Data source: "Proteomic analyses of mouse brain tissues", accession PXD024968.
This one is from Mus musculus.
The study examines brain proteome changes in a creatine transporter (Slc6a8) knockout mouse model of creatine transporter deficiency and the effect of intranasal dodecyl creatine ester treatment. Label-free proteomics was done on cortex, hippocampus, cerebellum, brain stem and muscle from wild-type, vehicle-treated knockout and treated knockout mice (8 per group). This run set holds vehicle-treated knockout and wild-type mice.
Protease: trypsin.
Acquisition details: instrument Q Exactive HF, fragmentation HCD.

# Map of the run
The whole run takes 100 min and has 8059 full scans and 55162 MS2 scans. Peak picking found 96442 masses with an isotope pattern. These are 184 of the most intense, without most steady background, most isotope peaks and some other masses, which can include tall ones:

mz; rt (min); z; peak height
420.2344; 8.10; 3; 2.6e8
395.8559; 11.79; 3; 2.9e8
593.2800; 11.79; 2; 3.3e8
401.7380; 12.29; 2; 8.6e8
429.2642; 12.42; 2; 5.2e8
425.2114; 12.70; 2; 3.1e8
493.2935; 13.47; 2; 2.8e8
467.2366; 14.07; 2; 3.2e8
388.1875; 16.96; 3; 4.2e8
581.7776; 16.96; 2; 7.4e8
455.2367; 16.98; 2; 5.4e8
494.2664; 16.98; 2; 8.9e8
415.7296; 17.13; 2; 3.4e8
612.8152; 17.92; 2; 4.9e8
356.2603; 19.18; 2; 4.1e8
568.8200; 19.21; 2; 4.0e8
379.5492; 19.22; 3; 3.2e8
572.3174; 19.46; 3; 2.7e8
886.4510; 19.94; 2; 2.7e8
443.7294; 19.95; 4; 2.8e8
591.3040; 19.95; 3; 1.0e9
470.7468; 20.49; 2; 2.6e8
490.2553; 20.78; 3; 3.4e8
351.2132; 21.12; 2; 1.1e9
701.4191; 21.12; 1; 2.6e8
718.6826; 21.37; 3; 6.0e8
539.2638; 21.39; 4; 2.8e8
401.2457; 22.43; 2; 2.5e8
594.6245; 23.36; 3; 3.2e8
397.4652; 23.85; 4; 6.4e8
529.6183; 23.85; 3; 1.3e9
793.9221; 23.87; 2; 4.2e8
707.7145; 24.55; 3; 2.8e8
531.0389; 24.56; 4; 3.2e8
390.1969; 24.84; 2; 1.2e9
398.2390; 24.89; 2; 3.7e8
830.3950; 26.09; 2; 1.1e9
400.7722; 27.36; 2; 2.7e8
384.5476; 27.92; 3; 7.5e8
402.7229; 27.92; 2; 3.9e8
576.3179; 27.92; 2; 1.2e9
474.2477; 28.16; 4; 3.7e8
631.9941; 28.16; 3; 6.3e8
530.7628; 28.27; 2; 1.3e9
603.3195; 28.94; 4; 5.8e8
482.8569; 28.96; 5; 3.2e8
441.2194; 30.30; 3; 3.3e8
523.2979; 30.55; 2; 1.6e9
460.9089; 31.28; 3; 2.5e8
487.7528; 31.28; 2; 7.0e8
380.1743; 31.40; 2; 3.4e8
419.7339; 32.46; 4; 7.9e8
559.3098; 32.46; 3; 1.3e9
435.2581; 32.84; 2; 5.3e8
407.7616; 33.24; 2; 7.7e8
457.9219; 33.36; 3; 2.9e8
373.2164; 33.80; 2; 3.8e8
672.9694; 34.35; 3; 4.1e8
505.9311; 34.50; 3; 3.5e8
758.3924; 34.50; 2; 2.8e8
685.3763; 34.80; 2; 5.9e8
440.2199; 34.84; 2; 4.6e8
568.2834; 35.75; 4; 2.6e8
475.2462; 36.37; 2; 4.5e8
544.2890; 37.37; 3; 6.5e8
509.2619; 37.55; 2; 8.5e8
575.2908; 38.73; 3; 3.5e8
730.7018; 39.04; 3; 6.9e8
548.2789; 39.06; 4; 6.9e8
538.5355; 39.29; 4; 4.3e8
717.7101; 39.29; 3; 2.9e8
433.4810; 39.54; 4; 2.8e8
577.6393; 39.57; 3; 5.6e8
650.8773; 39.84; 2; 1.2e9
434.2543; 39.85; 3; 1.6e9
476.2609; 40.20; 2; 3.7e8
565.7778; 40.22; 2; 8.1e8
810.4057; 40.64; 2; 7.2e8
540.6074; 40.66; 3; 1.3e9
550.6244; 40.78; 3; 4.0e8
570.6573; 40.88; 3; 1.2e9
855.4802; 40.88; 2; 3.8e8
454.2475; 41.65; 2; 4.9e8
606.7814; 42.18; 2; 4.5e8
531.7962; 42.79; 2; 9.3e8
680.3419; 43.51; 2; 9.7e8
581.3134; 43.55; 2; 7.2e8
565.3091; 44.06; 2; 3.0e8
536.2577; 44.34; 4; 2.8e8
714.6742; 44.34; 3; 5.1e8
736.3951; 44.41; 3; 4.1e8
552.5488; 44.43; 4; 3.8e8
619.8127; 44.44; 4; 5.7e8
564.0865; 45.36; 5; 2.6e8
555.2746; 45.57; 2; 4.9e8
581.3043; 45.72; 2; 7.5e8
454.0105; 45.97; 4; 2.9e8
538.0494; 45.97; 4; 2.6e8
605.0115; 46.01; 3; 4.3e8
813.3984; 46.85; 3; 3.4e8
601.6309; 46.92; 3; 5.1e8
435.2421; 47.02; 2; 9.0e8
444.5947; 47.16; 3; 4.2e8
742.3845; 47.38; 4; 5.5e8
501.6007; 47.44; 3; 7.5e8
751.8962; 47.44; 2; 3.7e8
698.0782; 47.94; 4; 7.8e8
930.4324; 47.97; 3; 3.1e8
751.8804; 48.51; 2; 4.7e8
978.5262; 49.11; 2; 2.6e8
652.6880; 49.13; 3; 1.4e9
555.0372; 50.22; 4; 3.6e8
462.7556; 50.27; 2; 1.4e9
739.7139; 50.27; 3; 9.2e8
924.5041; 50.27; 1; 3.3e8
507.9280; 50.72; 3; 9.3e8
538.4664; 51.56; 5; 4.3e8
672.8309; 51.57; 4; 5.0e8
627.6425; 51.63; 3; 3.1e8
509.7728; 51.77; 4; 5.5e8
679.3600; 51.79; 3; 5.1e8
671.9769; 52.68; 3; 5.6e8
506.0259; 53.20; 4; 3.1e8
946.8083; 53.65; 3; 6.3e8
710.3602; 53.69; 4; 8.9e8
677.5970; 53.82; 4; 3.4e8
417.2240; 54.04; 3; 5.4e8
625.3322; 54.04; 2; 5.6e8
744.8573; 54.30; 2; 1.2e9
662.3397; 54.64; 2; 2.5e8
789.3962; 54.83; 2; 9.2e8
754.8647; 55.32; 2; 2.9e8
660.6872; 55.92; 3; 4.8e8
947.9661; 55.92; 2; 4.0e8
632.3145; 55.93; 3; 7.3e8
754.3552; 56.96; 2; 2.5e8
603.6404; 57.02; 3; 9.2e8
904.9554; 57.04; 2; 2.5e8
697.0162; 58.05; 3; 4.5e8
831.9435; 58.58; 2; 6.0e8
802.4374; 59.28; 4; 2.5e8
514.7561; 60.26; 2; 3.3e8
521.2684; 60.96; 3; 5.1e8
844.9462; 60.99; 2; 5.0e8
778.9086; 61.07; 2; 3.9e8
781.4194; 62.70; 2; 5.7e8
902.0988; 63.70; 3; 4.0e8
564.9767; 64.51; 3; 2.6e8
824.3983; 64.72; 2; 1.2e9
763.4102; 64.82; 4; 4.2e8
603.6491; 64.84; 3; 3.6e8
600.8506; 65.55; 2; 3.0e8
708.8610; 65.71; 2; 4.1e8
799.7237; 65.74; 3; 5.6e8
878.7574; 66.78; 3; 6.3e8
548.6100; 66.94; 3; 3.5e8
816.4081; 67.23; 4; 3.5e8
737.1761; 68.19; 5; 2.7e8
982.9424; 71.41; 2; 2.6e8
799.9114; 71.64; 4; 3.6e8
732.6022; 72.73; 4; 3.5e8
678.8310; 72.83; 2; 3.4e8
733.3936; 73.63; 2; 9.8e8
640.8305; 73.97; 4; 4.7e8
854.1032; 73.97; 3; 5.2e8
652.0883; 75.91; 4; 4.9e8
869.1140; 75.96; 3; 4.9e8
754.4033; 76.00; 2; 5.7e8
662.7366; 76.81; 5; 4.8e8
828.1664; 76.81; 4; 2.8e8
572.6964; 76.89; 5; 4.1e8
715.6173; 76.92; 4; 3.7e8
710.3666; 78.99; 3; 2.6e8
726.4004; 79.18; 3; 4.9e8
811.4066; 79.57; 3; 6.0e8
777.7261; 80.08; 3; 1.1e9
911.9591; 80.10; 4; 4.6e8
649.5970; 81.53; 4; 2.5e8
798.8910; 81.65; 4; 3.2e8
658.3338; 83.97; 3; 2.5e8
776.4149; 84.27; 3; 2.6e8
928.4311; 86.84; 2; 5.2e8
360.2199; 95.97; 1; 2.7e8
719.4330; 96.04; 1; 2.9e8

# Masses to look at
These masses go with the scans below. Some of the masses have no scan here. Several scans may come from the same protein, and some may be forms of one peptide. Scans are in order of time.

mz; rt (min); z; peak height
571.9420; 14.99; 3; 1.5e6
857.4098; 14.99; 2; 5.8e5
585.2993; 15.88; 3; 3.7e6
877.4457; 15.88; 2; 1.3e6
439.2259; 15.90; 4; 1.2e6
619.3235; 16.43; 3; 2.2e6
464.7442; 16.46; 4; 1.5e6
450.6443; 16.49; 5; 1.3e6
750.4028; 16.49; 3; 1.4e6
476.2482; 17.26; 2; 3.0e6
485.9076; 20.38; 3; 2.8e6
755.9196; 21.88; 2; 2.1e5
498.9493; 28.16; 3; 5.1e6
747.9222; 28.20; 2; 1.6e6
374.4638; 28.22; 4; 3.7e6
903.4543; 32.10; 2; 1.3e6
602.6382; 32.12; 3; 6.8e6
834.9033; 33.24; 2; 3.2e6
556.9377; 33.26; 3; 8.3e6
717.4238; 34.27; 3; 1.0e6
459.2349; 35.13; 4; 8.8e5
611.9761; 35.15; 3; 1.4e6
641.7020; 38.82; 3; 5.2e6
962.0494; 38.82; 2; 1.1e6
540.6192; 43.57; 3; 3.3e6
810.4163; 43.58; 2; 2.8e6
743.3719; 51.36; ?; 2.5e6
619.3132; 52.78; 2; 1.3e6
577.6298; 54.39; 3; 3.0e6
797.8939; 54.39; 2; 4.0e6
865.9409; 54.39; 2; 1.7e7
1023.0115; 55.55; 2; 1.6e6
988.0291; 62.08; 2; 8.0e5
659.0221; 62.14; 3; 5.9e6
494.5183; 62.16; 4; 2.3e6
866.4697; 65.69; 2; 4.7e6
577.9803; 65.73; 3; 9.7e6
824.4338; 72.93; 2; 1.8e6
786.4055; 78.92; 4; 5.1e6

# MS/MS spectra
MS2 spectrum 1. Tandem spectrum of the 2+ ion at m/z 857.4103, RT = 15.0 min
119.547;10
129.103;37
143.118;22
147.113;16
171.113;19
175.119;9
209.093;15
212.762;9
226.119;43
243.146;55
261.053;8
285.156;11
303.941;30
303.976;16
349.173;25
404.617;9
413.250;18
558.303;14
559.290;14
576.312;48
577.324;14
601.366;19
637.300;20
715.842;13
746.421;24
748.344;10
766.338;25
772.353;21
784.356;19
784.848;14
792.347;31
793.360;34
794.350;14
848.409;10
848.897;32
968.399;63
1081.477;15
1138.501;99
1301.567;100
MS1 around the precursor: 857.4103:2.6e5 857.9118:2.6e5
Suggested sequence: AVNKYGISDEC(+57.02)KSDK
Match probability: 99%
What each peak is: 129.103 -> y1-H2O+; 143.118 -> a2+; 147.113 -> y1+; 171.113 -> b2+; 243.146 -> int NK; 285.156 -> b3+; 349.173 -> y3+; 413.250 -> b4+; 558.303 -> b5-H2O+; 559.290 -> b5-NH3+; 576.312 -> b5+; 637.300 -> y5+; 746.421 -> b7+; 766.338 -> y6+; 772.353 -> y13++; 784.356 -> b14++; 848.409 -> precursor-H2O++; 848.897 -> precursor-NH3++; 968.399 -> y8+; 1081.477 -> y9+; 1138.501 -> y10+; 1301.567 -> y11+

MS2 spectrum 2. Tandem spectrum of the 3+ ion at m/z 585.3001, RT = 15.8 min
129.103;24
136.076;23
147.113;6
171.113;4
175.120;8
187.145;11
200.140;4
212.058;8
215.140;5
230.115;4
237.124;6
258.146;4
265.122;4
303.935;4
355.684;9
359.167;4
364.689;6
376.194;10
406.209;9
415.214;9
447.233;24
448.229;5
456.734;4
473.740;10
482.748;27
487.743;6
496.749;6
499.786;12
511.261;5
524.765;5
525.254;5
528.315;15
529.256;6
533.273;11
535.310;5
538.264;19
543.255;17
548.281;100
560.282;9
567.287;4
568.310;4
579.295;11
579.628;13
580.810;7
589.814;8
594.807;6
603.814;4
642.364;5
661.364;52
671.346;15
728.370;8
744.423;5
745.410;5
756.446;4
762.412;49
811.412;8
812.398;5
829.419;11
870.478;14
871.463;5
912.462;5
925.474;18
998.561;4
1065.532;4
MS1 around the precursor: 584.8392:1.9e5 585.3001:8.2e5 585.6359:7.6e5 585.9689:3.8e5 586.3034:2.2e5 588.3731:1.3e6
Suggested sequence: AAREDKGTYTITASNR
Match probability: 99%
What each peak is: 136.076 -> immonium Y; 175.120 -> y1+; 187.145 -> int TI-CO; 215.140 -> int TI; 237.124 -> int TY-CO; 265.122 -> int TY; 355.684 -> b7-H2O++; 359.167 -> y3-NH3+; 364.689 -> b7++; 376.194 -> y3+; 406.209 -> b8-H2O++; 415.214 -> b8++; 447.233 -> y4+; 487.743 -> b9-H2O++; 496.749 -> b9++; 533.273 -> y10-H2O++; 538.264 -> b10-H2O++; 543.255 -> b5+; 548.281 -> y5+; 579.295 -> precursor-H2O+++; 579.628 -> precursor-NH3+++; 594.807 -> b11-H2O++; 603.814 -> b11++; 661.364 -> y6+; 671.346 -> b6+; 728.370 -> b7+; 762.412 -> y7+; 811.412 -> b8-H2O+; 812.398 -> b8-NH3+; 829.419 -> b8+; 925.474 -> y8+; 1065.532 -> y10-H2O+

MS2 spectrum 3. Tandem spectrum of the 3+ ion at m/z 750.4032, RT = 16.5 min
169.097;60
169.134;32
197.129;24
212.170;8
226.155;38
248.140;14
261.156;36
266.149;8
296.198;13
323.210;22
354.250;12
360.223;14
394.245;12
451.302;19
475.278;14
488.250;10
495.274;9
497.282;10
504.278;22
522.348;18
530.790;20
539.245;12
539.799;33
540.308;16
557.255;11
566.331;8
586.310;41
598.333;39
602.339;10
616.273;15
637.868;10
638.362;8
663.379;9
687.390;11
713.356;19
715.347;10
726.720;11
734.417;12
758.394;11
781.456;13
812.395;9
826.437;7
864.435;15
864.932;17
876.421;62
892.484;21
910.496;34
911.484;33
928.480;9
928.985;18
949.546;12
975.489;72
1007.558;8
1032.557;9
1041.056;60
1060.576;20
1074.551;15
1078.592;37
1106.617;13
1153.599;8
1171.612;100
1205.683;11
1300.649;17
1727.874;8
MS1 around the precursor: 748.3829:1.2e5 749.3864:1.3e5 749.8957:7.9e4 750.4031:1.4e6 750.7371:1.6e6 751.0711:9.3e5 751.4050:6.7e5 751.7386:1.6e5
Suggested sequence: APPKKPDSKEPVVYDTHVNK
Match probability: 99%
What each peak is: 169.097 -> b2+; 169.134 -> int PV-CO; 197.129 -> int PV; 226.155 -> int PK; 248.140 -> b3-H2O+; 261.156 -> y2+; 266.149 -> b3+; 296.198 -> int PVV; 323.210 -> int PPK; 354.250 -> int PKK; 360.223 -> y3+; 394.245 -> b4+; 451.302 -> int PPKK; 475.278 -> b9++; 488.250 -> y8++; 497.282 -> y4+; 530.790 -> b10-H2O++; 539.799 -> b10++; 557.255 -> int PDSKE; 566.331 -> int PKKPD; 586.310 -> y10++; 598.333 -> y5+; 637.868 -> b12++; 663.379 -> int PPKKPD; 687.390 -> b13++; 713.356 -> y6+; 726.720 -> y19+++; 734.417 -> b7+; 758.394 -> y13++; 826.437 -> b15++; 864.435 -> y15++; 864.932 -> y15++ iso1; 876.421 -> y7+; 928.480 -> y16++; 928.985 -> y16++ iso1; 949.546 -> b9+; 975.489 -> y8+; 1041.056 -> y18++; 1060.576 -> b10-H2O+; 1074.551 -> y9+; 1078.592 -> b10+; 1153.599 -> y10-H2O+; 1171.612 -> y10+; 1300.649 -> y11+; 1727.874 -> y15+

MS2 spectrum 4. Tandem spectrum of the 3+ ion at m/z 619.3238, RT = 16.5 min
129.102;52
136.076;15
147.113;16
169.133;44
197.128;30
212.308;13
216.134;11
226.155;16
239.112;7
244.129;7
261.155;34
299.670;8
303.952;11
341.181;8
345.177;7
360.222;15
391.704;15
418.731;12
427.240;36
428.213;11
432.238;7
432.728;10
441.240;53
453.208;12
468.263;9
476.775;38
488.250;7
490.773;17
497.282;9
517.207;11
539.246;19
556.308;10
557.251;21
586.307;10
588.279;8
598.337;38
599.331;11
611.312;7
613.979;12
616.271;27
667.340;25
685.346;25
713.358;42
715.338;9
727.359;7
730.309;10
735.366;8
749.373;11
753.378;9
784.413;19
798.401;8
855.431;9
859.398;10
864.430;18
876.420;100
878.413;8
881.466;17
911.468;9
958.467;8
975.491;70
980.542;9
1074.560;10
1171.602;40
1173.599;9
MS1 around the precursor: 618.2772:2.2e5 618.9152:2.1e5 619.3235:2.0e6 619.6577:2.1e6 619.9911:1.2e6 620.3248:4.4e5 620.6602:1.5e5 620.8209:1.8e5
Against scan 3, the neutral mass is about 393.24 Da lighter. Recurring here: scan 3's y6+, y7+, y8+, y8++, y9+, y10+, y10++ and y15++. Shifted by that mass, divided by the ion's charge: that scan's b7+ to 341.181 (b3+ here), b9+ to 556.308 (b5+ here), b10+ to 685.346 (b6+ here), b12++ to 441.240 (b8++ here), b13++ to 490.773 (b9++ here).
Suggested sequence: KPDSKEPVVYDTHVNK
Match probability: 99%
What each peak is: 129.102 -> y1-H2O+; 136.076 -> immonium Y; 147.113 -> y1+; 169.133 -> int PV-CO; 197.128 -> int PV; 216.134 -> int SK; 226.155 -> b2+; 239.112 -> int TH; 244.129 -> y2-NH3+; 261.155 -> y2+; 299.670 -> y5++; 341.181 -> b3+; 345.177 -> int SKE; 360.222 -> y3+; 391.704 -> b7++; 428.213 -> b4+; 432.238 -> b8-H2O++; 432.728 -> b8-NH3++; 441.240 -> b8++; 453.208 -> int DTHV; 488.250 -> y8++; 490.773 -> b9++; 497.282 -> y4+; 517.207 -> int YDTH; 556.308 -> b5+; 557.251 -> int PDSKE; 586.307 -> y10++; 598.337 -> y5+; 667.340 -> b6-H2O+; 685.346 -> b6+; 713.358 -> y6+; 798.401 -> b14++; 855.431 -> b15++; 859.398 -> y7-NH3+; 864.430 -> y15++; 876.420 -> y7+; 881.466 -> b8+; 958.467 -> y8-NH3+; 975.491 -> y8+; 980.542 -> b9+; 1074.560 -> y9+; 1171.602 -> y10+

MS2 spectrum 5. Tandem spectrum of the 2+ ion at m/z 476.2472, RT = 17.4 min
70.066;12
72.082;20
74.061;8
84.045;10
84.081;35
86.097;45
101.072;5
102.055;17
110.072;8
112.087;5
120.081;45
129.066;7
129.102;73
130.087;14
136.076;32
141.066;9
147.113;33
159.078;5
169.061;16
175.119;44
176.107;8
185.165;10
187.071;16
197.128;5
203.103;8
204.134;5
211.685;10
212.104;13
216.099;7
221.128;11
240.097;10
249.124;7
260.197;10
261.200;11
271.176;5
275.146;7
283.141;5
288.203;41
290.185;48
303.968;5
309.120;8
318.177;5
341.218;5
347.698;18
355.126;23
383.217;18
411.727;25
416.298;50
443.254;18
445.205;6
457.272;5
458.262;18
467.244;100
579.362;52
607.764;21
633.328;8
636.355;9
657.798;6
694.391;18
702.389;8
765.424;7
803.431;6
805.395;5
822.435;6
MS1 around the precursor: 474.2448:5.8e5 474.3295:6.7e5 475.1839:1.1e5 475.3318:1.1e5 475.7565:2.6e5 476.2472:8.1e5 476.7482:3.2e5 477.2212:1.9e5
Suggested sequence: EGADYKLR
Match probability: 99%
What each peak is: 84.045 -> immonium E-H2O; 84.081 -> immonium K-NH3; 86.097 -> immonium L/I; 101.072 -> int GA-CO; 102.055 -> a1+; 112.087 -> immonium R-NH3; 129.066 -> int GA; 136.076 -> immonium Y; 159.078 -> a2+; 169.061 -> b2-H2O+; 175.119 -> y1+; 187.071 -> b2+; 240.097 -> b3-H2O+; 271.176 -> y2-NH3+; 288.203 -> y2+; 290.185 -> y4++; 347.698 -> y5++; 355.126 -> b4-H2O+; 383.217 -> y6++; 411.727 -> y7++; 416.298 -> y3+; 467.244 -> precursor-H2O++; 579.362 -> y4+; 694.391 -> y5+; 765.424 -> y6+

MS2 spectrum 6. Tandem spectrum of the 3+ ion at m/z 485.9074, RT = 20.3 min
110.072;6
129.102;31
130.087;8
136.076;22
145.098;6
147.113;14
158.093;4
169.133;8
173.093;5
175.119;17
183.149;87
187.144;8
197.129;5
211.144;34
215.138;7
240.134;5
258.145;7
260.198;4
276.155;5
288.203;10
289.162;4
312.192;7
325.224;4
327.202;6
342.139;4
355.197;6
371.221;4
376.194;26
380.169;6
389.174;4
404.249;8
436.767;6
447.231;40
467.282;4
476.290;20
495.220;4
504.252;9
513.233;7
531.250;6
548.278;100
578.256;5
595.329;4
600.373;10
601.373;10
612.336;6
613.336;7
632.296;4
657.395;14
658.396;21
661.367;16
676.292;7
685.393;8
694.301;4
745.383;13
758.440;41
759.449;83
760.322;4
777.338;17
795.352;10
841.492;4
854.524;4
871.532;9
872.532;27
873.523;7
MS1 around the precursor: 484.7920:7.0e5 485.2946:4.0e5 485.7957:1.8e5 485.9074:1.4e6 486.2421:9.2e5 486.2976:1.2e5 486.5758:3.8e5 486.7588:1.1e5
Relative to scan 2, the neutral mass is about 298.18 Da lighter. Recurring here: scan 2's y1+, y3+, y4+, y5+ and y6+.
Suggested sequence: EDKGTYTITASNR
Match probability: 98%
What each peak is: 136.076 -> immonium Y; 158.093 -> y1-NH3+; 175.119 -> y1+; 289.162 -> y2+; 376.194 -> y3+; 389.174 -> b7-H2O++; 447.231 -> y4+; 513.233 -> b5-H2O+; 548.278 -> y5+; 632.296 -> b12-H2O++; 661.367 -> y6+; 676.292 -> b6-H2O+; 694.301 -> b6+; 745.383 -> y7-NH3+; 777.338 -> b7-H2O+; 795.352 -> b7+

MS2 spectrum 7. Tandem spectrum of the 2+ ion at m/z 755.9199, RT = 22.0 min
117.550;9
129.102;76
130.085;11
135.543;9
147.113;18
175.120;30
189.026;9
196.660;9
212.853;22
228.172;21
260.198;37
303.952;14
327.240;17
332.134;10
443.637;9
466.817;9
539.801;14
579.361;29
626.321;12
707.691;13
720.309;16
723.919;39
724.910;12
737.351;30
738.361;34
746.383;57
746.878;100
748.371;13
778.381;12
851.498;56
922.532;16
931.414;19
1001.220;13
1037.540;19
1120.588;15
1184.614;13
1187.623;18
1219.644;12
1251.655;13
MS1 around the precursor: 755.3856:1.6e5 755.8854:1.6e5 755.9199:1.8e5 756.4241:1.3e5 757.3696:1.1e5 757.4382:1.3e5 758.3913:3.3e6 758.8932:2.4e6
Suggested sequence: VKVM(+15.99)DAPGPPKDLK
Match probability: 90%
What each peak is: 129.102 -> y1-H2O+; 130.085 -> y1-NH3+; 147.113 -> y1+; 228.172 -> b2+; 260.198 -> y2+; 327.240 -> b3+; 626.321 -> b12++; 723.919 -> precursor-CH4SO++; 851.498 -> y8+; 922.532 -> y9+; 1184.614 -> y11+; 1251.655 -> b12+

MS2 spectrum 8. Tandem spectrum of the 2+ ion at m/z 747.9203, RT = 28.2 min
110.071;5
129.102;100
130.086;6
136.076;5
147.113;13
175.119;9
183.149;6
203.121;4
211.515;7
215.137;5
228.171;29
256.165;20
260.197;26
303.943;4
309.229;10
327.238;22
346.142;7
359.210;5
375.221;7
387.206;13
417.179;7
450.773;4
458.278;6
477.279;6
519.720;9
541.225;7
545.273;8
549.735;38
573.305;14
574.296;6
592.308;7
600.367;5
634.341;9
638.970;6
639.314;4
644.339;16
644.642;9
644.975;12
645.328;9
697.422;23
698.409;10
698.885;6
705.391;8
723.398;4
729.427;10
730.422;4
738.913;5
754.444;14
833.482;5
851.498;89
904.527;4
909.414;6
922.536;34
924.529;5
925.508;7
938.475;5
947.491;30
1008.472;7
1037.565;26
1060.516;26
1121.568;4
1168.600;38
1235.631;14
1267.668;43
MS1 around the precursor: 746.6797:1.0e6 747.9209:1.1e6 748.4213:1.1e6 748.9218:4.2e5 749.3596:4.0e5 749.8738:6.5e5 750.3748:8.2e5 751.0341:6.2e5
Relative to scan 7, this peptide measures about 16.00 Da lighter. The peaks in common include scan 7's b2+, b3+, y1+, y2+, y8+ and y9+. Shifted by that mass: scan 7's b12+ to 1235.631, y11+ to 1168.600.
Suggested sequence: VKVMDAPGPPKDLK
Match probability: 99%
What each peak is: 129.102 -> y1-H2O+; 130.086 -> y1-NH3+; 147.113 -> y1+; 228.171 -> b2+; 260.197 -> y2+; 309.229 -> b3-H2O+; 327.238 -> b3+; 346.142 -> int VMD; 359.210 -> int KVM; 375.221 -> y3+; 417.179 -> int VMDA; 458.278 -> b4+; 477.279 -> int PGPPK; 573.305 -> b5+; 592.308 -> int PGPPKD; 600.367 -> y5+; 634.341 -> y12++; 644.339 -> b6+; 697.422 -> y6+; 738.913 -> precursor-H2O++; 754.444 -> y7+; 833.482 -> y8-H2O+; 851.498 -> y8+; 904.527 -> y9-H2O+; 922.536 -> y9+; 1037.565 -> y10+; 1168.600 -> y11+; 1235.631 -> b12+; 1267.668 -> y12+

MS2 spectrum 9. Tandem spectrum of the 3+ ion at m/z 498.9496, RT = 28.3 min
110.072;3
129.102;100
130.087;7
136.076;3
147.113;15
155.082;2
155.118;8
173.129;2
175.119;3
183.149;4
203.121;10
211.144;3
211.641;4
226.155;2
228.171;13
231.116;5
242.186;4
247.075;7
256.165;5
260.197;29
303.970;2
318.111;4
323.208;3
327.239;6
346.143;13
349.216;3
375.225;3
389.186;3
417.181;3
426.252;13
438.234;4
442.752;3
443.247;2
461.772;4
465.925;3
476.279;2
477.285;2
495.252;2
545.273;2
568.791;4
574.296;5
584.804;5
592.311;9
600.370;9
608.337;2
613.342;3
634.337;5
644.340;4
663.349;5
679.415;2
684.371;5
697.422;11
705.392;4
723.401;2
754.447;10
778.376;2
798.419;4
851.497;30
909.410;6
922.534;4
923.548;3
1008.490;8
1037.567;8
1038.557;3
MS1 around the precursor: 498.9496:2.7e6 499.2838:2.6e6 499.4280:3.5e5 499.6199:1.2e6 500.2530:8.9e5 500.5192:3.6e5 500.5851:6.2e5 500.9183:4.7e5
The same neutral mass as scan 8, at another charge and at about the same time. Shared peaks include scan 8's y3+, y5+, y6+, y7+, y8+, y9+, y10+ and y12++.
Suggested sequence: VKVMDAPGPPKDLK
Match probability: 99%
What each peak is: 129.102 -> y1-H2O+; 130.087 -> y1-NH3+; 147.113 -> y1+; 155.082 -> int PG; 155.118 -> b3-H2O++; 203.121 -> int VM-CO; 211.144 -> b2-NH3+; 226.155 -> int PK; 228.171 -> b2+; 231.116 -> int VM; 242.186 -> y2-H2O+; 247.075 -> int MD; 260.197 -> y2+; 318.111 -> int MDA; 323.208 -> int PPK; 327.239 -> b3+; 346.143 -> int VMD; 349.216 -> y6++; 375.225 -> y3+; 417.181 -> int VMDA; 426.252 -> y8++; 438.234 -> int PPKD; 461.772 -> y9++; 465.925 -> y13+++; 477.285 -> int PGPPK; 584.804 -> y11++; 592.311 -> int PGPPKD; 600.370 -> y5+; 634.337 -> y12++; 644.340 -> b6+; 679.415 -> y6-H2O+; 697.422 -> y6+; 754.447 -> y7+; 798.419 -> b8+; 851.497 -> y8+; 922.534 -> y9+; 1037.567 -> y10+

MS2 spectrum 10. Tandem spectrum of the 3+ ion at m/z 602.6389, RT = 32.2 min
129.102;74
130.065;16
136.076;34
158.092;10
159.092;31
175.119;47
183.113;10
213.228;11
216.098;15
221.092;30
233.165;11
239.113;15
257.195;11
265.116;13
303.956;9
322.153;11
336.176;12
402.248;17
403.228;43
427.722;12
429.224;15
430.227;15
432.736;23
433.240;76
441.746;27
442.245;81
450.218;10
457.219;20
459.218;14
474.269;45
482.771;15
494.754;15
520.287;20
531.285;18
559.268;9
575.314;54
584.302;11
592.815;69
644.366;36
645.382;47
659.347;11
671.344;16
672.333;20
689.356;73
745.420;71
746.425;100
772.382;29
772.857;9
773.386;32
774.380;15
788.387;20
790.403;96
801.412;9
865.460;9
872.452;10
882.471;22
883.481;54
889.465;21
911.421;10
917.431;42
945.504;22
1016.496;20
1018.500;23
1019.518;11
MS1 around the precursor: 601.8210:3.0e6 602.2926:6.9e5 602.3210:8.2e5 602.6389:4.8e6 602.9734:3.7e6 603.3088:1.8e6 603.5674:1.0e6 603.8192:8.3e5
Suggested sequence: KKSEWEEVTNTAVER
Match probability: 99%
What each peak is: 129.102 -> b2++; 158.092 -> y1-NH3+; 159.092 -> immonium W; 175.119 -> y1+; 216.098 -> int TN; 257.195 -> b2+; 336.176 -> y6-H2O++; 403.228 -> y3+; 450.218 -> b7-H2O++; 459.218 -> b7++; 474.269 -> y4+; 559.268 -> b9++; 575.314 -> y5+; 659.347 -> b5+; 671.344 -> y6-H2O+; 672.333 -> y6-NH3+; 689.356 -> y6+; 772.382 -> y7-H2O+; 773.386 -> y7-NH3+; 788.387 -> b6+; 790.403 -> y7+; 872.452 -> y8-NH3+; 889.465 -> y8+; 917.431 -> b7+; 1016.496 -> b8+; 1018.500 -> y9+
Apparently also in the isolation window: YGVHTLEINR (2+), giving 221.092 -> b2+; 457.219 -> b4+; 531.285 -> y4+; 644.366 -> y5+; 745.420 -> y6+; 882.471 -> y7+

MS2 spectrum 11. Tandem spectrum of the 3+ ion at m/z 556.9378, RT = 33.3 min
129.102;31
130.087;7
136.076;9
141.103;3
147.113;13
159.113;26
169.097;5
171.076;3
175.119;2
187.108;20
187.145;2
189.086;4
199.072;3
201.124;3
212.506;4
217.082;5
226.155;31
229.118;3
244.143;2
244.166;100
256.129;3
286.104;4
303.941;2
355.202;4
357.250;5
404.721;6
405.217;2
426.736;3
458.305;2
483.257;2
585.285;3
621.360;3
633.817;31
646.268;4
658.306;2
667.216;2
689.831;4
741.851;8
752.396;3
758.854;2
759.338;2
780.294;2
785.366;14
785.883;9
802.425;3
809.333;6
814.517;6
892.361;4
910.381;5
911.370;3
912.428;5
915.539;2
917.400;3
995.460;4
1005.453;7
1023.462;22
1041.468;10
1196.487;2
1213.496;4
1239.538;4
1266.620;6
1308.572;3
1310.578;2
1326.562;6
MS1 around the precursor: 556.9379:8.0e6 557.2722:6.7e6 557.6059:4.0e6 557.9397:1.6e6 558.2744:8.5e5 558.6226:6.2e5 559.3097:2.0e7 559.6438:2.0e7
Suggested sequence: VSSEPKEC(+57.02)MYTIPK
Match probability: 99%
What each peak is: 129.102 -> y1-H2O+; 130.087 -> y1-NH3+; 136.076 -> immonium Y; 147.113 -> y1+; 159.113 -> a2+; 169.097 -> b2-H2O+; 187.108 -> b2+; 189.086 -> int SE-CO; 199.072 -> int SE-H2O; 217.082 -> int SE; 226.155 -> y2-H2O+; 244.166 -> y2+; 256.129 -> b3-H2O+; 357.250 -> y3+; 585.285 -> y9++; 621.360 -> y5+; 633.817 -> y10++; 646.268 -> int PKEC(+57.02)M; 741.851 -> y12++; 752.396 -> y6+; 785.366 -> y13++; 809.333 -> int PKEC(+57.02)MY; 912.428 -> y7+; 917.400 -> b8+; 1023.462 -> y8-H2O+; 1041.468 -> y8+; 1266.620 -> y10+

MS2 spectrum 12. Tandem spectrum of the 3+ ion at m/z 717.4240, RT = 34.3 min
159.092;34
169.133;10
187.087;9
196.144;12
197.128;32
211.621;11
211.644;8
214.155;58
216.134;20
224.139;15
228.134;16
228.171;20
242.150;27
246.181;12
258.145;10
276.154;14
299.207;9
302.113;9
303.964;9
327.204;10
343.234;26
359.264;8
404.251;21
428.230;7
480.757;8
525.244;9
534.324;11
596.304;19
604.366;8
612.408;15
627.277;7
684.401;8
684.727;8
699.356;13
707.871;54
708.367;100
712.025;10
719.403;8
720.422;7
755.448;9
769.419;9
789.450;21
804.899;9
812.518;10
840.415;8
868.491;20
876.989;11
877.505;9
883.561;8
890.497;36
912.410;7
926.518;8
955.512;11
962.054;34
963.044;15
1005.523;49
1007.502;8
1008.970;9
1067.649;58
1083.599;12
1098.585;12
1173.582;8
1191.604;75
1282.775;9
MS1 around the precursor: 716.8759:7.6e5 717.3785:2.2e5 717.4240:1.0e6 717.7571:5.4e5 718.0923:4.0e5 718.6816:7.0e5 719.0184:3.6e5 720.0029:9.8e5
Suggested sequence: VKAVNEAGVSKPSATVGPVIVK
Match probability: 99%
What each peak is: 228.134 -> int AGV; 228.171 -> b2+; 246.181 -> y2+; 258.145 -> int TVG; 299.207 -> b3+; 359.264 -> y3+; 534.324 -> y11++; 612.408 -> y6+; 684.401 -> y21+++; 755.448 -> y16++; 769.419 -> b8+; 789.450 -> b17-H2O++; 812.518 -> y8+; 868.491 -> b9+; 876.989 -> y18++; 883.561 -> y9+; 926.518 -> y19++; 955.512 -> b10+; 962.054 -> y20++; 1067.649 -> y11+; 1083.599 -> b11+; 1282.775 -> y13+
Apparently also in the isolation window: QLWDTANTVKEK (2+), giving 242.150 -> b2+; 276.154 -> y2+; 404.251 -> y3+; 428.230 -> b3+; 604.366 -> y5+; 890.497 -> y8+; 1005.523 -> y9+; 1191.604 -> y10+

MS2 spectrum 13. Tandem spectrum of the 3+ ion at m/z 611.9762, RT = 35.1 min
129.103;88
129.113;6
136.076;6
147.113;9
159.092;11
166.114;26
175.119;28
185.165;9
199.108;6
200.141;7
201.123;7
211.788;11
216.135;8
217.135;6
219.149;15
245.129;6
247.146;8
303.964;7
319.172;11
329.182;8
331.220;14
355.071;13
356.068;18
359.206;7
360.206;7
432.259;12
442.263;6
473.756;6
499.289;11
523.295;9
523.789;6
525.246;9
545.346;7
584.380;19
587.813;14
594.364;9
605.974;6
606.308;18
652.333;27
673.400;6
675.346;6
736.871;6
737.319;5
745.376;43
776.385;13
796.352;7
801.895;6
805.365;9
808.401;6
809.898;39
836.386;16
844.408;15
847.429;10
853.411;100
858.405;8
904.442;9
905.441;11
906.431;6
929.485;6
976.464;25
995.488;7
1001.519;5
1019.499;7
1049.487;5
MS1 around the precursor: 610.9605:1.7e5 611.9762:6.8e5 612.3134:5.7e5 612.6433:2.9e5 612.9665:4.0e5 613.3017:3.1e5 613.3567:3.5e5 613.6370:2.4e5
Suggested sequence: KSEWEEVTNTAVERR
Match probability: 99%
What each peak is: 129.113 -> immonium R; 159.092 -> immonium W; 166.114 -> y2++; 175.119 -> y1+; 199.108 -> b2-NH3+; 201.123 -> int VT; 216.135 -> b2+; 331.220 -> y2+; 473.756 -> y8++; 523.295 -> y9++; 587.813 -> y10++; 605.974 -> precursor-H2O+++; 652.333 -> y11++; 745.376 -> y12++; 809.898 -> y13++; 844.408 -> y14-H2O++; 853.411 -> y14++; 929.485 -> y8-NH3+

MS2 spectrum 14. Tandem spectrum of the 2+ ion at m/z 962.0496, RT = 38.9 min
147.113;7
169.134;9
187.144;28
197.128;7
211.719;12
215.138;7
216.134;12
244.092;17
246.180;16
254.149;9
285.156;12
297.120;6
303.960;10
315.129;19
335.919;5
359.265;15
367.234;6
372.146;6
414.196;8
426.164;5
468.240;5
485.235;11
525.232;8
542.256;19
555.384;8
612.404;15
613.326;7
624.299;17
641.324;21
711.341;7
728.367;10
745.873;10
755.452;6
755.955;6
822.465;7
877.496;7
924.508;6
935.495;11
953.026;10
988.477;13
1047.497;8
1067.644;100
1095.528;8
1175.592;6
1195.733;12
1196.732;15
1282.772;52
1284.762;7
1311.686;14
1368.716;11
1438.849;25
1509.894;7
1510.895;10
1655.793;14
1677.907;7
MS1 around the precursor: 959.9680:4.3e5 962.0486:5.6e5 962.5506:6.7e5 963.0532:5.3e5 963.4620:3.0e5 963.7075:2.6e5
Relative to scan 12, this peptide measures about 227.17 Da lighter. Recurring here: that scan's y2+, y3+, y6+, y11+, y13+ and y16++. Moved by the same mass: scan 12's b8+ to 542.256 (b6+ here), b9+ to 641.324 (b7+ here).
Suggested sequence: AVNEAGVSKPSATVGPVIVK
Match probability: 99%
What each peak is: 147.113 -> y1+; 169.134 -> int PV-CO; 197.128 -> int PV; 216.134 -> int SK; 244.092 -> int NE; 246.180 -> y2+; 254.149 -> int VGP; 285.156 -> b3+; 297.120 -> int NEA-H2O; 315.129 -> int NEA; 359.265 -> y3+; 367.234 -> int GPVI; 414.196 -> b4+; 485.235 -> b5+; 525.232 -> b6-NH3+; 542.256 -> b6+; 555.384 -> y5+; 612.404 -> y6+; 613.326 -> a7+; 624.299 -> b7-NH3+; 641.324 -> b7+; 755.452 -> y16++; 755.955 -> y16++ iso1; 935.495 -> b10-H2O+; 1067.644 -> y11+; 1195.733 -> y12+; 1196.732 -> y12+ iso1; 1282.772 -> y13+; 1311.686 -> b14+; 1368.716 -> b15+; 1438.849 -> y15+; 1509.894 -> y16+; 1510.895 -> y16+ iso1; 1677.907 -> b18+

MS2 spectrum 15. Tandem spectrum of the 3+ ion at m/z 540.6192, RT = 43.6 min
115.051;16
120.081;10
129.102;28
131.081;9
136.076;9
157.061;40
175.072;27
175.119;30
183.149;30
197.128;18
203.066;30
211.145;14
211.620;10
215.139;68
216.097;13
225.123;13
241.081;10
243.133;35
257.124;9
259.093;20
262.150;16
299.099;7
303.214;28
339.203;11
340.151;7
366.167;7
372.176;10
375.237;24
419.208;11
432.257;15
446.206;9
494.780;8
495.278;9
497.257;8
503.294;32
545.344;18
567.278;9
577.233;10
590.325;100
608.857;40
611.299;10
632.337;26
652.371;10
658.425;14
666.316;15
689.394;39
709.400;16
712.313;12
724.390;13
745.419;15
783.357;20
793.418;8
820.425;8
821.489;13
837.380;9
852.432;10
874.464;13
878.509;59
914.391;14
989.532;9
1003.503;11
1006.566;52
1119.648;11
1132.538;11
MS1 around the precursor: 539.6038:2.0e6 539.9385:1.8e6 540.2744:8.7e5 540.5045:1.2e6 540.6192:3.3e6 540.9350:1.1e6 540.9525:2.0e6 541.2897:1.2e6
Suggested sequence: SDGGSPIQGYIIEKR
Match probability: 99%
What each peak is: 136.076 -> immonium Y; 175.072 -> a2+; 175.119 -> y1+; 203.066 -> b2+; 299.099 -> b4-H2O+; 303.214 -> y2+; 339.203 -> int PIQ; 432.257 -> y3+; 494.780 -> y8-H2O++; 495.278 -> y8-NH3++; 545.344 -> y4+; 608.857 -> y10++; 652.371 -> y11++; 658.425 -> y5+; 709.400 -> y13++; 821.489 -> y6+; 878.509 -> y7+; 989.532 -> y8-NH3+; 1006.566 -> y8+; 1119.648 -> y9+
Apparently also in the isolation window: QLDEKDAMVSQLSR (3+), giving 262.150 -> y2+; 375.237 -> y3+; 503.294 -> y4+; 590.325 -> y5+; 689.394 -> y6+

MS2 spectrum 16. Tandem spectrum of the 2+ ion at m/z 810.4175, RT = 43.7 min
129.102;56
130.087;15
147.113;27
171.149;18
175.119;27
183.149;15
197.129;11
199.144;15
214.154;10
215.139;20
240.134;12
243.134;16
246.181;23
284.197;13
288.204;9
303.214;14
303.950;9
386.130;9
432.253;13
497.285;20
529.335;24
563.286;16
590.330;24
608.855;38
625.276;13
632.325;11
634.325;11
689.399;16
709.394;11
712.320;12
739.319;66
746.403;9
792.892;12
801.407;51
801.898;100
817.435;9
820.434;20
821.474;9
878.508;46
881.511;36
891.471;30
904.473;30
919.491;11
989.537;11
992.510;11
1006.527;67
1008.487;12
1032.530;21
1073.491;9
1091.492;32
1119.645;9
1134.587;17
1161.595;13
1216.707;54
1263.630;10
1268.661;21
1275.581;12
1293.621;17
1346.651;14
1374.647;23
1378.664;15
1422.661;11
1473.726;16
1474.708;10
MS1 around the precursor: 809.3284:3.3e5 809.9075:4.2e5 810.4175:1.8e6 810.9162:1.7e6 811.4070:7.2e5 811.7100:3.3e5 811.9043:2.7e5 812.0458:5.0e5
Same neutral mass as scan 15, in a different charge state and at about the same time. Recurring here: scan 15's y1+, y2+, y3+, y7+, y9+, y10++ and y13++.
Suggested sequence: SDGGSPIQGYIIEKR
Match probability: 90%
What each peak is: 175.119 -> y1+; 303.214 -> y2+; 386.130 -> b5-H2O+; 432.253 -> y3+; 608.855 -> y10++; 709.394 -> y13++; 801.407 -> precursor-H2O++; 801.898 -> precursor-NH3++; 878.508 -> y7+; 989.537 -> y8-NH3+; 1119.645 -> y9+; 1216.707 -> y10+
Apparently also in the isolation window: QLDEKDAMVSQLSR (2+), giving 820.434 -> y7+; 891.471 -> y8+; 1134.587 -> y10+; 1263.630 -> y11+; 1378.664 -> y12+

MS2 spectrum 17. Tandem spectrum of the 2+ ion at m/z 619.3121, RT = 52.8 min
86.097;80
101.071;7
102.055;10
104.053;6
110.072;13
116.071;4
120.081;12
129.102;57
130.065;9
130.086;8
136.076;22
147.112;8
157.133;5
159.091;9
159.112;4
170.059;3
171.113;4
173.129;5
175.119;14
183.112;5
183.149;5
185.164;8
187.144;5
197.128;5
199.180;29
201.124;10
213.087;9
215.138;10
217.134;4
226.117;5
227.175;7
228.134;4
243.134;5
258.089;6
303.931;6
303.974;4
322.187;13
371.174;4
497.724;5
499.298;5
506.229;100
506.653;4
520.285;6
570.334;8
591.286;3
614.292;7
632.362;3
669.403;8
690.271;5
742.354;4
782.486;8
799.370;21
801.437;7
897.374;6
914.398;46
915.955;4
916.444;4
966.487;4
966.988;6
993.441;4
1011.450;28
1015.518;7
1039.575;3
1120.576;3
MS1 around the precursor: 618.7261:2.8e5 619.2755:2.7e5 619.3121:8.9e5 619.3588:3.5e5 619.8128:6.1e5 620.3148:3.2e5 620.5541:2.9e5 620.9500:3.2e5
Suggested sequence: LIPN(+0.98)GQYEFR
Match probability: 99%
What each peak is: 86.097 -> immonium L/I; 101.071 -> immonium Q; 102.055 -> immonium E; 120.081 -> immonium F; 136.076 -> immonium Y; 175.119 -> y1+; 199.180 -> a2+; 213.087 -> int PN(+0.98); 227.175 -> b2+; 322.187 -> y2+; 506.229 -> y8++; 614.292 -> y4+; 690.271 -> int PN(+0.98)GQYE; 742.354 -> y5+; 799.370 -> y6+; 897.374 -> y7-NH3+; 914.398 -> y7+; 916.444 -> b8+; 993.441 -> y8-H2O+; 1011.450 -> y8+

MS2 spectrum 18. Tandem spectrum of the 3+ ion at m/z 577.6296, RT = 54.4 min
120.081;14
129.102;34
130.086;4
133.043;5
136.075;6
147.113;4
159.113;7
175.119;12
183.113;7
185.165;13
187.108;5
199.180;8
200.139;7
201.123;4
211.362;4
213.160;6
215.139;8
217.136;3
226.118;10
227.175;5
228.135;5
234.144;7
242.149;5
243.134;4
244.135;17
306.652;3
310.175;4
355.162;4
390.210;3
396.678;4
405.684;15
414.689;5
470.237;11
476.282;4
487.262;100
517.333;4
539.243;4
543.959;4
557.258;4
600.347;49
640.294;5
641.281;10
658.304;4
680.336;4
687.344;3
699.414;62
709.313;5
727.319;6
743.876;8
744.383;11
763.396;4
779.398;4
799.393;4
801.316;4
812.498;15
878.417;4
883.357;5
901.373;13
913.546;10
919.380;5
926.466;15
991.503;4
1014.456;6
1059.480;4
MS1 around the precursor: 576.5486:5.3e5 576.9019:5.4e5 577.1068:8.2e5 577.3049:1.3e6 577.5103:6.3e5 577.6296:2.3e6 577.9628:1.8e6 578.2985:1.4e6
Suggested sequence: QVVDDTC(+57.02)TLVIPQSR
Match probability: 99%
What each peak is: 133.043 -> immonium C(cam); 175.119 -> y1+; 185.165 -> int LV-CO; 200.139 -> a2+; 213.160 -> int LV; 215.139 -> int TL; 226.118 -> int PQ; 228.135 -> b2+; 244.135 -> y4++; 310.175 -> b3-NH3+; 390.210 -> y3+; 470.237 -> y4-NH3+; 487.262 -> y4+; 539.243 -> b5-H2O+; 557.258 -> b5+; 600.347 -> y5+; 640.294 -> b6-H2O+; 641.281 -> b6-NH3+; 658.304 -> b6+; 699.414 -> y6+; 801.316 -> b7-NH3+; 812.498 -> y7+; 901.373 -> b8-H2O+; 913.546 -> y8+; 919.380 -> b8+; 1014.456 -> b9-H2O+

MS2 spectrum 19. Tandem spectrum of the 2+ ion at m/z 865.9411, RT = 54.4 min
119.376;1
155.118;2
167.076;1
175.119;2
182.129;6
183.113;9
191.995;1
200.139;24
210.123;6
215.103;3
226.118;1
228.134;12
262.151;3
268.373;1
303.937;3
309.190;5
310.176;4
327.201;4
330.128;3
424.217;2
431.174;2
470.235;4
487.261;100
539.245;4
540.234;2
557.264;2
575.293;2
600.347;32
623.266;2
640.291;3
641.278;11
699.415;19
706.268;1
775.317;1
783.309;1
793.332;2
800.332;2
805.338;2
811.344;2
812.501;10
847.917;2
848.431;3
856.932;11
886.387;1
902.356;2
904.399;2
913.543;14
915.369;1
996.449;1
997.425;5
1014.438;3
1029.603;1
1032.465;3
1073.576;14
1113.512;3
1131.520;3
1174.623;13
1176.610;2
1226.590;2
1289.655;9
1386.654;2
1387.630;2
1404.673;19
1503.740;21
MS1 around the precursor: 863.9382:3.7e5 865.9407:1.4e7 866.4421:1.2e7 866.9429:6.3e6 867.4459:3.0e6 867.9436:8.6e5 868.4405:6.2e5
The same neutral mass as scan 18, at another charge and at about the same time. Recurring here: scan 18's b2+, b5+, y1+, y4+, y5+, y6+, y7+ and y8+.
Suggested sequence: QVVDDTC(+57.02)TLVIPQSR
Match probability: 99%
What each peak is: 175.119 -> y1+; 200.139 -> a2+; 210.123 -> b2-H2O+; 215.103 -> int VD; 226.118 -> int PQ; 228.134 -> b2+; 262.151 -> y2+; 309.190 -> b3-H2O+; 310.176 -> b3-NH3+; 327.201 -> b3+; 330.128 -> int VDD; 424.217 -> b4-H2O+; 431.174 -> int VDDT; 470.235 -> y4-NH3+; 487.261 -> y4+; 539.245 -> b5-H2O+; 540.234 -> b5-NH3+; 557.264 -> b5+; 600.347 -> y5+; 640.291 -> b6-H2O+; 641.278 -> b6-NH3+; 699.415 -> y6+; 800.332 -> b7-H2O+; 812.501 -> y7+; 856.932 -> precursor-H2O++; 902.356 -> b8-NH3+; 913.543 -> y8+; 1032.465 -> b9+; 1073.576 -> y9+; 1113.512 -> b10-H2O+; 1131.520 -> b10+; 1174.623 -> y10+; 1226.590 -> b11-H2O+; 1289.655 -> y11+; 1386.654 -> y12-H2O+; 1387.630 -> y12-NH3+; 1404.673 -> y12+; 1503.740 -> y13+

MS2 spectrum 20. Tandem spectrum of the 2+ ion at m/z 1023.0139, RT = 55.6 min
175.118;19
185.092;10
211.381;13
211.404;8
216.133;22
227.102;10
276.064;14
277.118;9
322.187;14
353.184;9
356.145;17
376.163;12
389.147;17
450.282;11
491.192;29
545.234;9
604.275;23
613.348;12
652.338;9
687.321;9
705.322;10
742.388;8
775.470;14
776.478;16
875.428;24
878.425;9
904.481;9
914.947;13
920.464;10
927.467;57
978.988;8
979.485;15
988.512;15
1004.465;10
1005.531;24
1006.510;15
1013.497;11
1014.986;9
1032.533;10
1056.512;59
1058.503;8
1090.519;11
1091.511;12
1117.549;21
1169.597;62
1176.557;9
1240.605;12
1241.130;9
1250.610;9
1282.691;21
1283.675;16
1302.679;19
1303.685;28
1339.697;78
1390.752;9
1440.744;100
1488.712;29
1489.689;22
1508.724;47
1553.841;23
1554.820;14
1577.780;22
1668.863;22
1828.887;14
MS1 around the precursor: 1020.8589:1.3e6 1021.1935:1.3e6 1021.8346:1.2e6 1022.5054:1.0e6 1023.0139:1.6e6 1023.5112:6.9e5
Suggested sequence: SKC(+57.02)DITGLIEGQEYKFR via the M+1 peak
Match probability: 99%
What each peak is: 175.118 -> y1+; 216.133 -> b2+; 276.064 -> int C(+57.02)D; 322.187 -> y2+; 376.163 -> b3+; 389.147 -> int C(+57.02)DI; 450.282 -> y3+; 491.192 -> b4+; 604.275 -> b5+; 613.348 -> y4+; 705.322 -> b6+; 742.388 -> y5+; 875.428 -> b8+; 914.947 -> y15++; 927.467 -> y7+; 978.988 -> y16++; 979.485 -> y16++ iso1; 988.512 -> b9+; 1013.497 -> precursor-H2O++; 1056.512 -> y8+; 1117.549 -> b10+; 1169.597 -> y9+; 1282.691 -> y10+; 1339.697 -> y11+; 1440.744 -> y12+; 1553.841 -> y13+; 1668.863 -> y14+; 1828.887 -> y15+

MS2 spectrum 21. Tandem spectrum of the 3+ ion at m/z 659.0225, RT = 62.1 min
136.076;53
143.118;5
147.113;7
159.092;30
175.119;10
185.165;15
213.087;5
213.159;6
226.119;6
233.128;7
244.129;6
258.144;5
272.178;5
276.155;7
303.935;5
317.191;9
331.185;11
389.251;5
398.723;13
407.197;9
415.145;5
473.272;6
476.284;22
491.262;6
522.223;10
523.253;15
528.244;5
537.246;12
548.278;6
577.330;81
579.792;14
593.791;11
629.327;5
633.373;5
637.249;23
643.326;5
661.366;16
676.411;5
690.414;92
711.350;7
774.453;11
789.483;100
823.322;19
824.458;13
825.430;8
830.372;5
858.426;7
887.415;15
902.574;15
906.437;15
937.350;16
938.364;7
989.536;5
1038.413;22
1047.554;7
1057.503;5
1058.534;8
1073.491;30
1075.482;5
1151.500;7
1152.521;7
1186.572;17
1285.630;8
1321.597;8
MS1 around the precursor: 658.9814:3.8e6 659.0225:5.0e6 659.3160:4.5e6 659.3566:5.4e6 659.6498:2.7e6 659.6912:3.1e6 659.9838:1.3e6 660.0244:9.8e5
Suggested sequence: DKTKPDSDWIVITSTLR
Match probability: 99%
What each peak is: 159.092 -> immonium W; 175.119 -> y1+; 185.165 -> int IV-CO; 213.087 -> int PD; 213.159 -> int IV; 226.119 -> b2-H2O+; 244.129 -> b2+; 389.251 -> y3+; 415.145 -> int PDSD; 473.272 -> b4+; 476.284 -> y4+; 528.244 -> b9-H2O++; 537.246 -> b9++; 577.330 -> y5+; 593.791 -> b10++; 643.326 -> b11++; 690.414 -> y6+; 789.483 -> y7+; 887.415 -> b8+; 902.574 -> y8+; 1073.491 -> b9+; 1186.572 -> b10+

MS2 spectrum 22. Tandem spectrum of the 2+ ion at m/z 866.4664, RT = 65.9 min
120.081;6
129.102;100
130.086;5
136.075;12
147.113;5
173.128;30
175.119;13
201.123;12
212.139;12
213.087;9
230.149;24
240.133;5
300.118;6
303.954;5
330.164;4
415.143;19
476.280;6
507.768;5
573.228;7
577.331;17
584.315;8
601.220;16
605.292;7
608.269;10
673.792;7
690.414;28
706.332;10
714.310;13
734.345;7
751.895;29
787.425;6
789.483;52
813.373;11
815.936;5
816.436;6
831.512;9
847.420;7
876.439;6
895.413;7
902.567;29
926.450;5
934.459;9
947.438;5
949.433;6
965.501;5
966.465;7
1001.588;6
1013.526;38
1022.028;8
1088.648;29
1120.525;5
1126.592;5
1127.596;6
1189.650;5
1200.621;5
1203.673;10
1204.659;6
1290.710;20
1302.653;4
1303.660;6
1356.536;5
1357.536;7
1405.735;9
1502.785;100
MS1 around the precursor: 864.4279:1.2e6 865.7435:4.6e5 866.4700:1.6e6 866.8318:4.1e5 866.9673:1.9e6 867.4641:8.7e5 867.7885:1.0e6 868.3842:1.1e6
Relative to scan 21, the neutral mass is about 243.13 Da lighter. Recurring here: that scan's y1+, y4+, y5+, y6+, y7+ and y8+. Moved by the same mass: scan 21's b4+ to 230.149 (b2+ here).
Suggested sequence: TKPDSDWIVITSTLR
Match probability: 99%
What each peak is: 175.119 -> y1+; 212.139 -> b2-H2O+; 213.087 -> int PD; 230.149 -> b2+; 300.118 -> int PDS; 415.143 -> int PDSD; 476.280 -> y4+; 577.331 -> y5+; 690.414 -> y6+; 714.310 -> int PDSDWI; 751.895 -> y13++; 789.483 -> y7+; 815.936 -> y14++; 816.436 -> y14++ iso1; 902.567 -> y8+; 1088.648 -> y9+; 1203.673 -> y10+; 1290.710 -> y11+; 1405.735 -> y12+; 1502.785 -> y13+

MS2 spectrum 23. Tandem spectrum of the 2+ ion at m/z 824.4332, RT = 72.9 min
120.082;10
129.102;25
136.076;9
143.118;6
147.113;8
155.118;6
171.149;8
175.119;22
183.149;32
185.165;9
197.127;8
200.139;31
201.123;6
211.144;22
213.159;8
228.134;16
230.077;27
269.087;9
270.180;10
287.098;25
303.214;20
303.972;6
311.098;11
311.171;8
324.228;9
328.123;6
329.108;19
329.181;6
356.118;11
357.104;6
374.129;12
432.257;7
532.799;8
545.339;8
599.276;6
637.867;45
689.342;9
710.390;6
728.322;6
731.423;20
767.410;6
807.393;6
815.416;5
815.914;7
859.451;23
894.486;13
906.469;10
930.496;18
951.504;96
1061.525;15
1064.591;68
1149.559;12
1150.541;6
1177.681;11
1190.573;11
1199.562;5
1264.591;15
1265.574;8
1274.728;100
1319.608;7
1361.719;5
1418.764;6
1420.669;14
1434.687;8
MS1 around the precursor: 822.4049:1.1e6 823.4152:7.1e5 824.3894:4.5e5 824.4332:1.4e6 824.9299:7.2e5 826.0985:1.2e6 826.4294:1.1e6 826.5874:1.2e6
Suggested sequence: DNGSPILGYWLEKR
Match probability: 90%
What each peak is: 136.076 -> immonium Y; 175.119 -> y1+; 183.149 -> int PI-CO; 211.144 -> int PI; 230.077 -> b2+; 269.087 -> b3-H2O+; 287.098 -> b3+; 303.214 -> y2+; 324.228 -> int PIL; 356.118 -> b4-H2O+; 357.104 -> b4-NH3+; 374.129 -> b4+; 432.257 -> y3+; 532.799 -> y8++; 545.339 -> y4+; 637.867 -> y10++; 731.423 -> y5+; 815.416 -> precursor-H2O++; 815.914 -> precursor-NH3++; 894.486 -> y6+; 951.504 -> y7+; 1064.591 -> y8+; 1177.681 -> y9+; 1199.562 -> b11-NH3+; 1274.728 -> y10+
Apparently also in the isolation window: NLTEEMAGLDENIAK (2+), giving 147.113 -> y1+; 228.134 -> b2+; 329.181 -> b3+; 859.451 -> y8+; 1061.525 -> y10+; 1190.573 -> y11+; 1319.608 -> y12+; 1420.669 -> y13+

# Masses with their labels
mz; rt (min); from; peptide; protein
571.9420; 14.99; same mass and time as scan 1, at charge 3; AVNKYGISDEC(+57.02)KSDK; Ttn
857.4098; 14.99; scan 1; AVNKYGISDEC(+57.02)KSDK; Ttn
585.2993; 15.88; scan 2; AAREDKGTYTITASNR; Ttn
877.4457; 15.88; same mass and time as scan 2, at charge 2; AAREDKGTYTITASNR; Ttn
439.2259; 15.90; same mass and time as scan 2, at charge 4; AAREDKGTYTITASNR; Ttn
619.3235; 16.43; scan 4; KPDSKEPVVYDTHVNK; Ttn
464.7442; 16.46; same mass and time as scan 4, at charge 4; KPDSKEPVVYDTHVNK; Ttn
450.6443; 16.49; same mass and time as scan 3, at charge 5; APPKKPDSKEPVVYDTHVNK; Ttn
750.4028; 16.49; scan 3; APPKKPDSKEPVVYDTHVNK; Ttn
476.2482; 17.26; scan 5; EGADYKLR; Ttn
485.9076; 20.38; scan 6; EDKGTYTITASNR; Ttn
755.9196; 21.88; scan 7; VKVM(+15.99)DAPGPPKDLK; Ttn
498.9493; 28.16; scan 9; VKVMDAPGPPKDLK; Ttn
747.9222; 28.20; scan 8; VKVMDAPGPPKDLK; Ttn
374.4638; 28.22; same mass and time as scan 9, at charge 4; VKVMDAPGPPKDLK; Ttn
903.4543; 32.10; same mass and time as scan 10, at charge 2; KKSEWEEVTNTAVER; Ttn
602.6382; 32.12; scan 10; KKSEWEEVTNTAVER; Ttn
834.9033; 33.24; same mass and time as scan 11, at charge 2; VSSEPKEC(+57.02)MYTIPK; Ttn
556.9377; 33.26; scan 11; VSSEPKEC(+57.02)MYTIPK; Ttn
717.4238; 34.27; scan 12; VKAVNEAGVSKPSATVGPVIVK; Ttn
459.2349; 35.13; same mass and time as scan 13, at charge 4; KSEWEEVTNTAVERR; Ttn
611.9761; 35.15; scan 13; KSEWEEVTNTAVERR; Ttn
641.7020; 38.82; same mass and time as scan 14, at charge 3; AVNEAGVSKPSATVGPVIVK; Ttn
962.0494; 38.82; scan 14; AVNEAGVSKPSATVGPVIVK; Ttn
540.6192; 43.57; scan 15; SDGGSPIQGYIIEKR; Ttn
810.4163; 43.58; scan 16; SDGGSPIQGYIIEKR; Ttn
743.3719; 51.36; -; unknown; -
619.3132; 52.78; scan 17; LIPN(+0.98)GQYEFR; Ttn
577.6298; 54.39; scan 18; QVVDDTC(+57.02)TLVIPQSR; Ttn
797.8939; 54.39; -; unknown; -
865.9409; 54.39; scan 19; QVVDDTC(+57.02)TLVIPQSR; Ttn
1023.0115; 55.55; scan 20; SKC(+57.02)DITGLIEGQEYKFR via the M+1 peak; Ttn
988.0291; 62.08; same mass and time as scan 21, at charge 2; DKTKPDSDWIVITSTLR; Ttn
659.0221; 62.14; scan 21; DKTKPDSDWIVITSTLR; Ttn
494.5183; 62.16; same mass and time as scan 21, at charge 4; DKTKPDSDWIVITSTLR; Ttn
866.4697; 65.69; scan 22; TKPDSDWIVITSTLR; Ttn
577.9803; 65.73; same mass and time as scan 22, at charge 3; TKPDSDWIVITSTLR; Ttn
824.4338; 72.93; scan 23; DNGSPILGYWLEKR; Ttn
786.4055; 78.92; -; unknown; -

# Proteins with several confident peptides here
- Scans 1, 2, 3, 4, 5, 6, 7, 8, 9, 10, 11, 12, 13, 14, 15, 16, 17, 18, 19, 20, 21, 22 and 23: 19 peptides of Titin (Ttn, A2ASS6). These scans cover residues 16631-16647, 16717-16730, 16857-16864, 17041-17057, 17109-17123, 17256-17271, 17331-17346, 17352-17361, 17364-17378, 17695-17708, 17880-17901, 17942-17976 and 18056-18069 of its 35213 residues.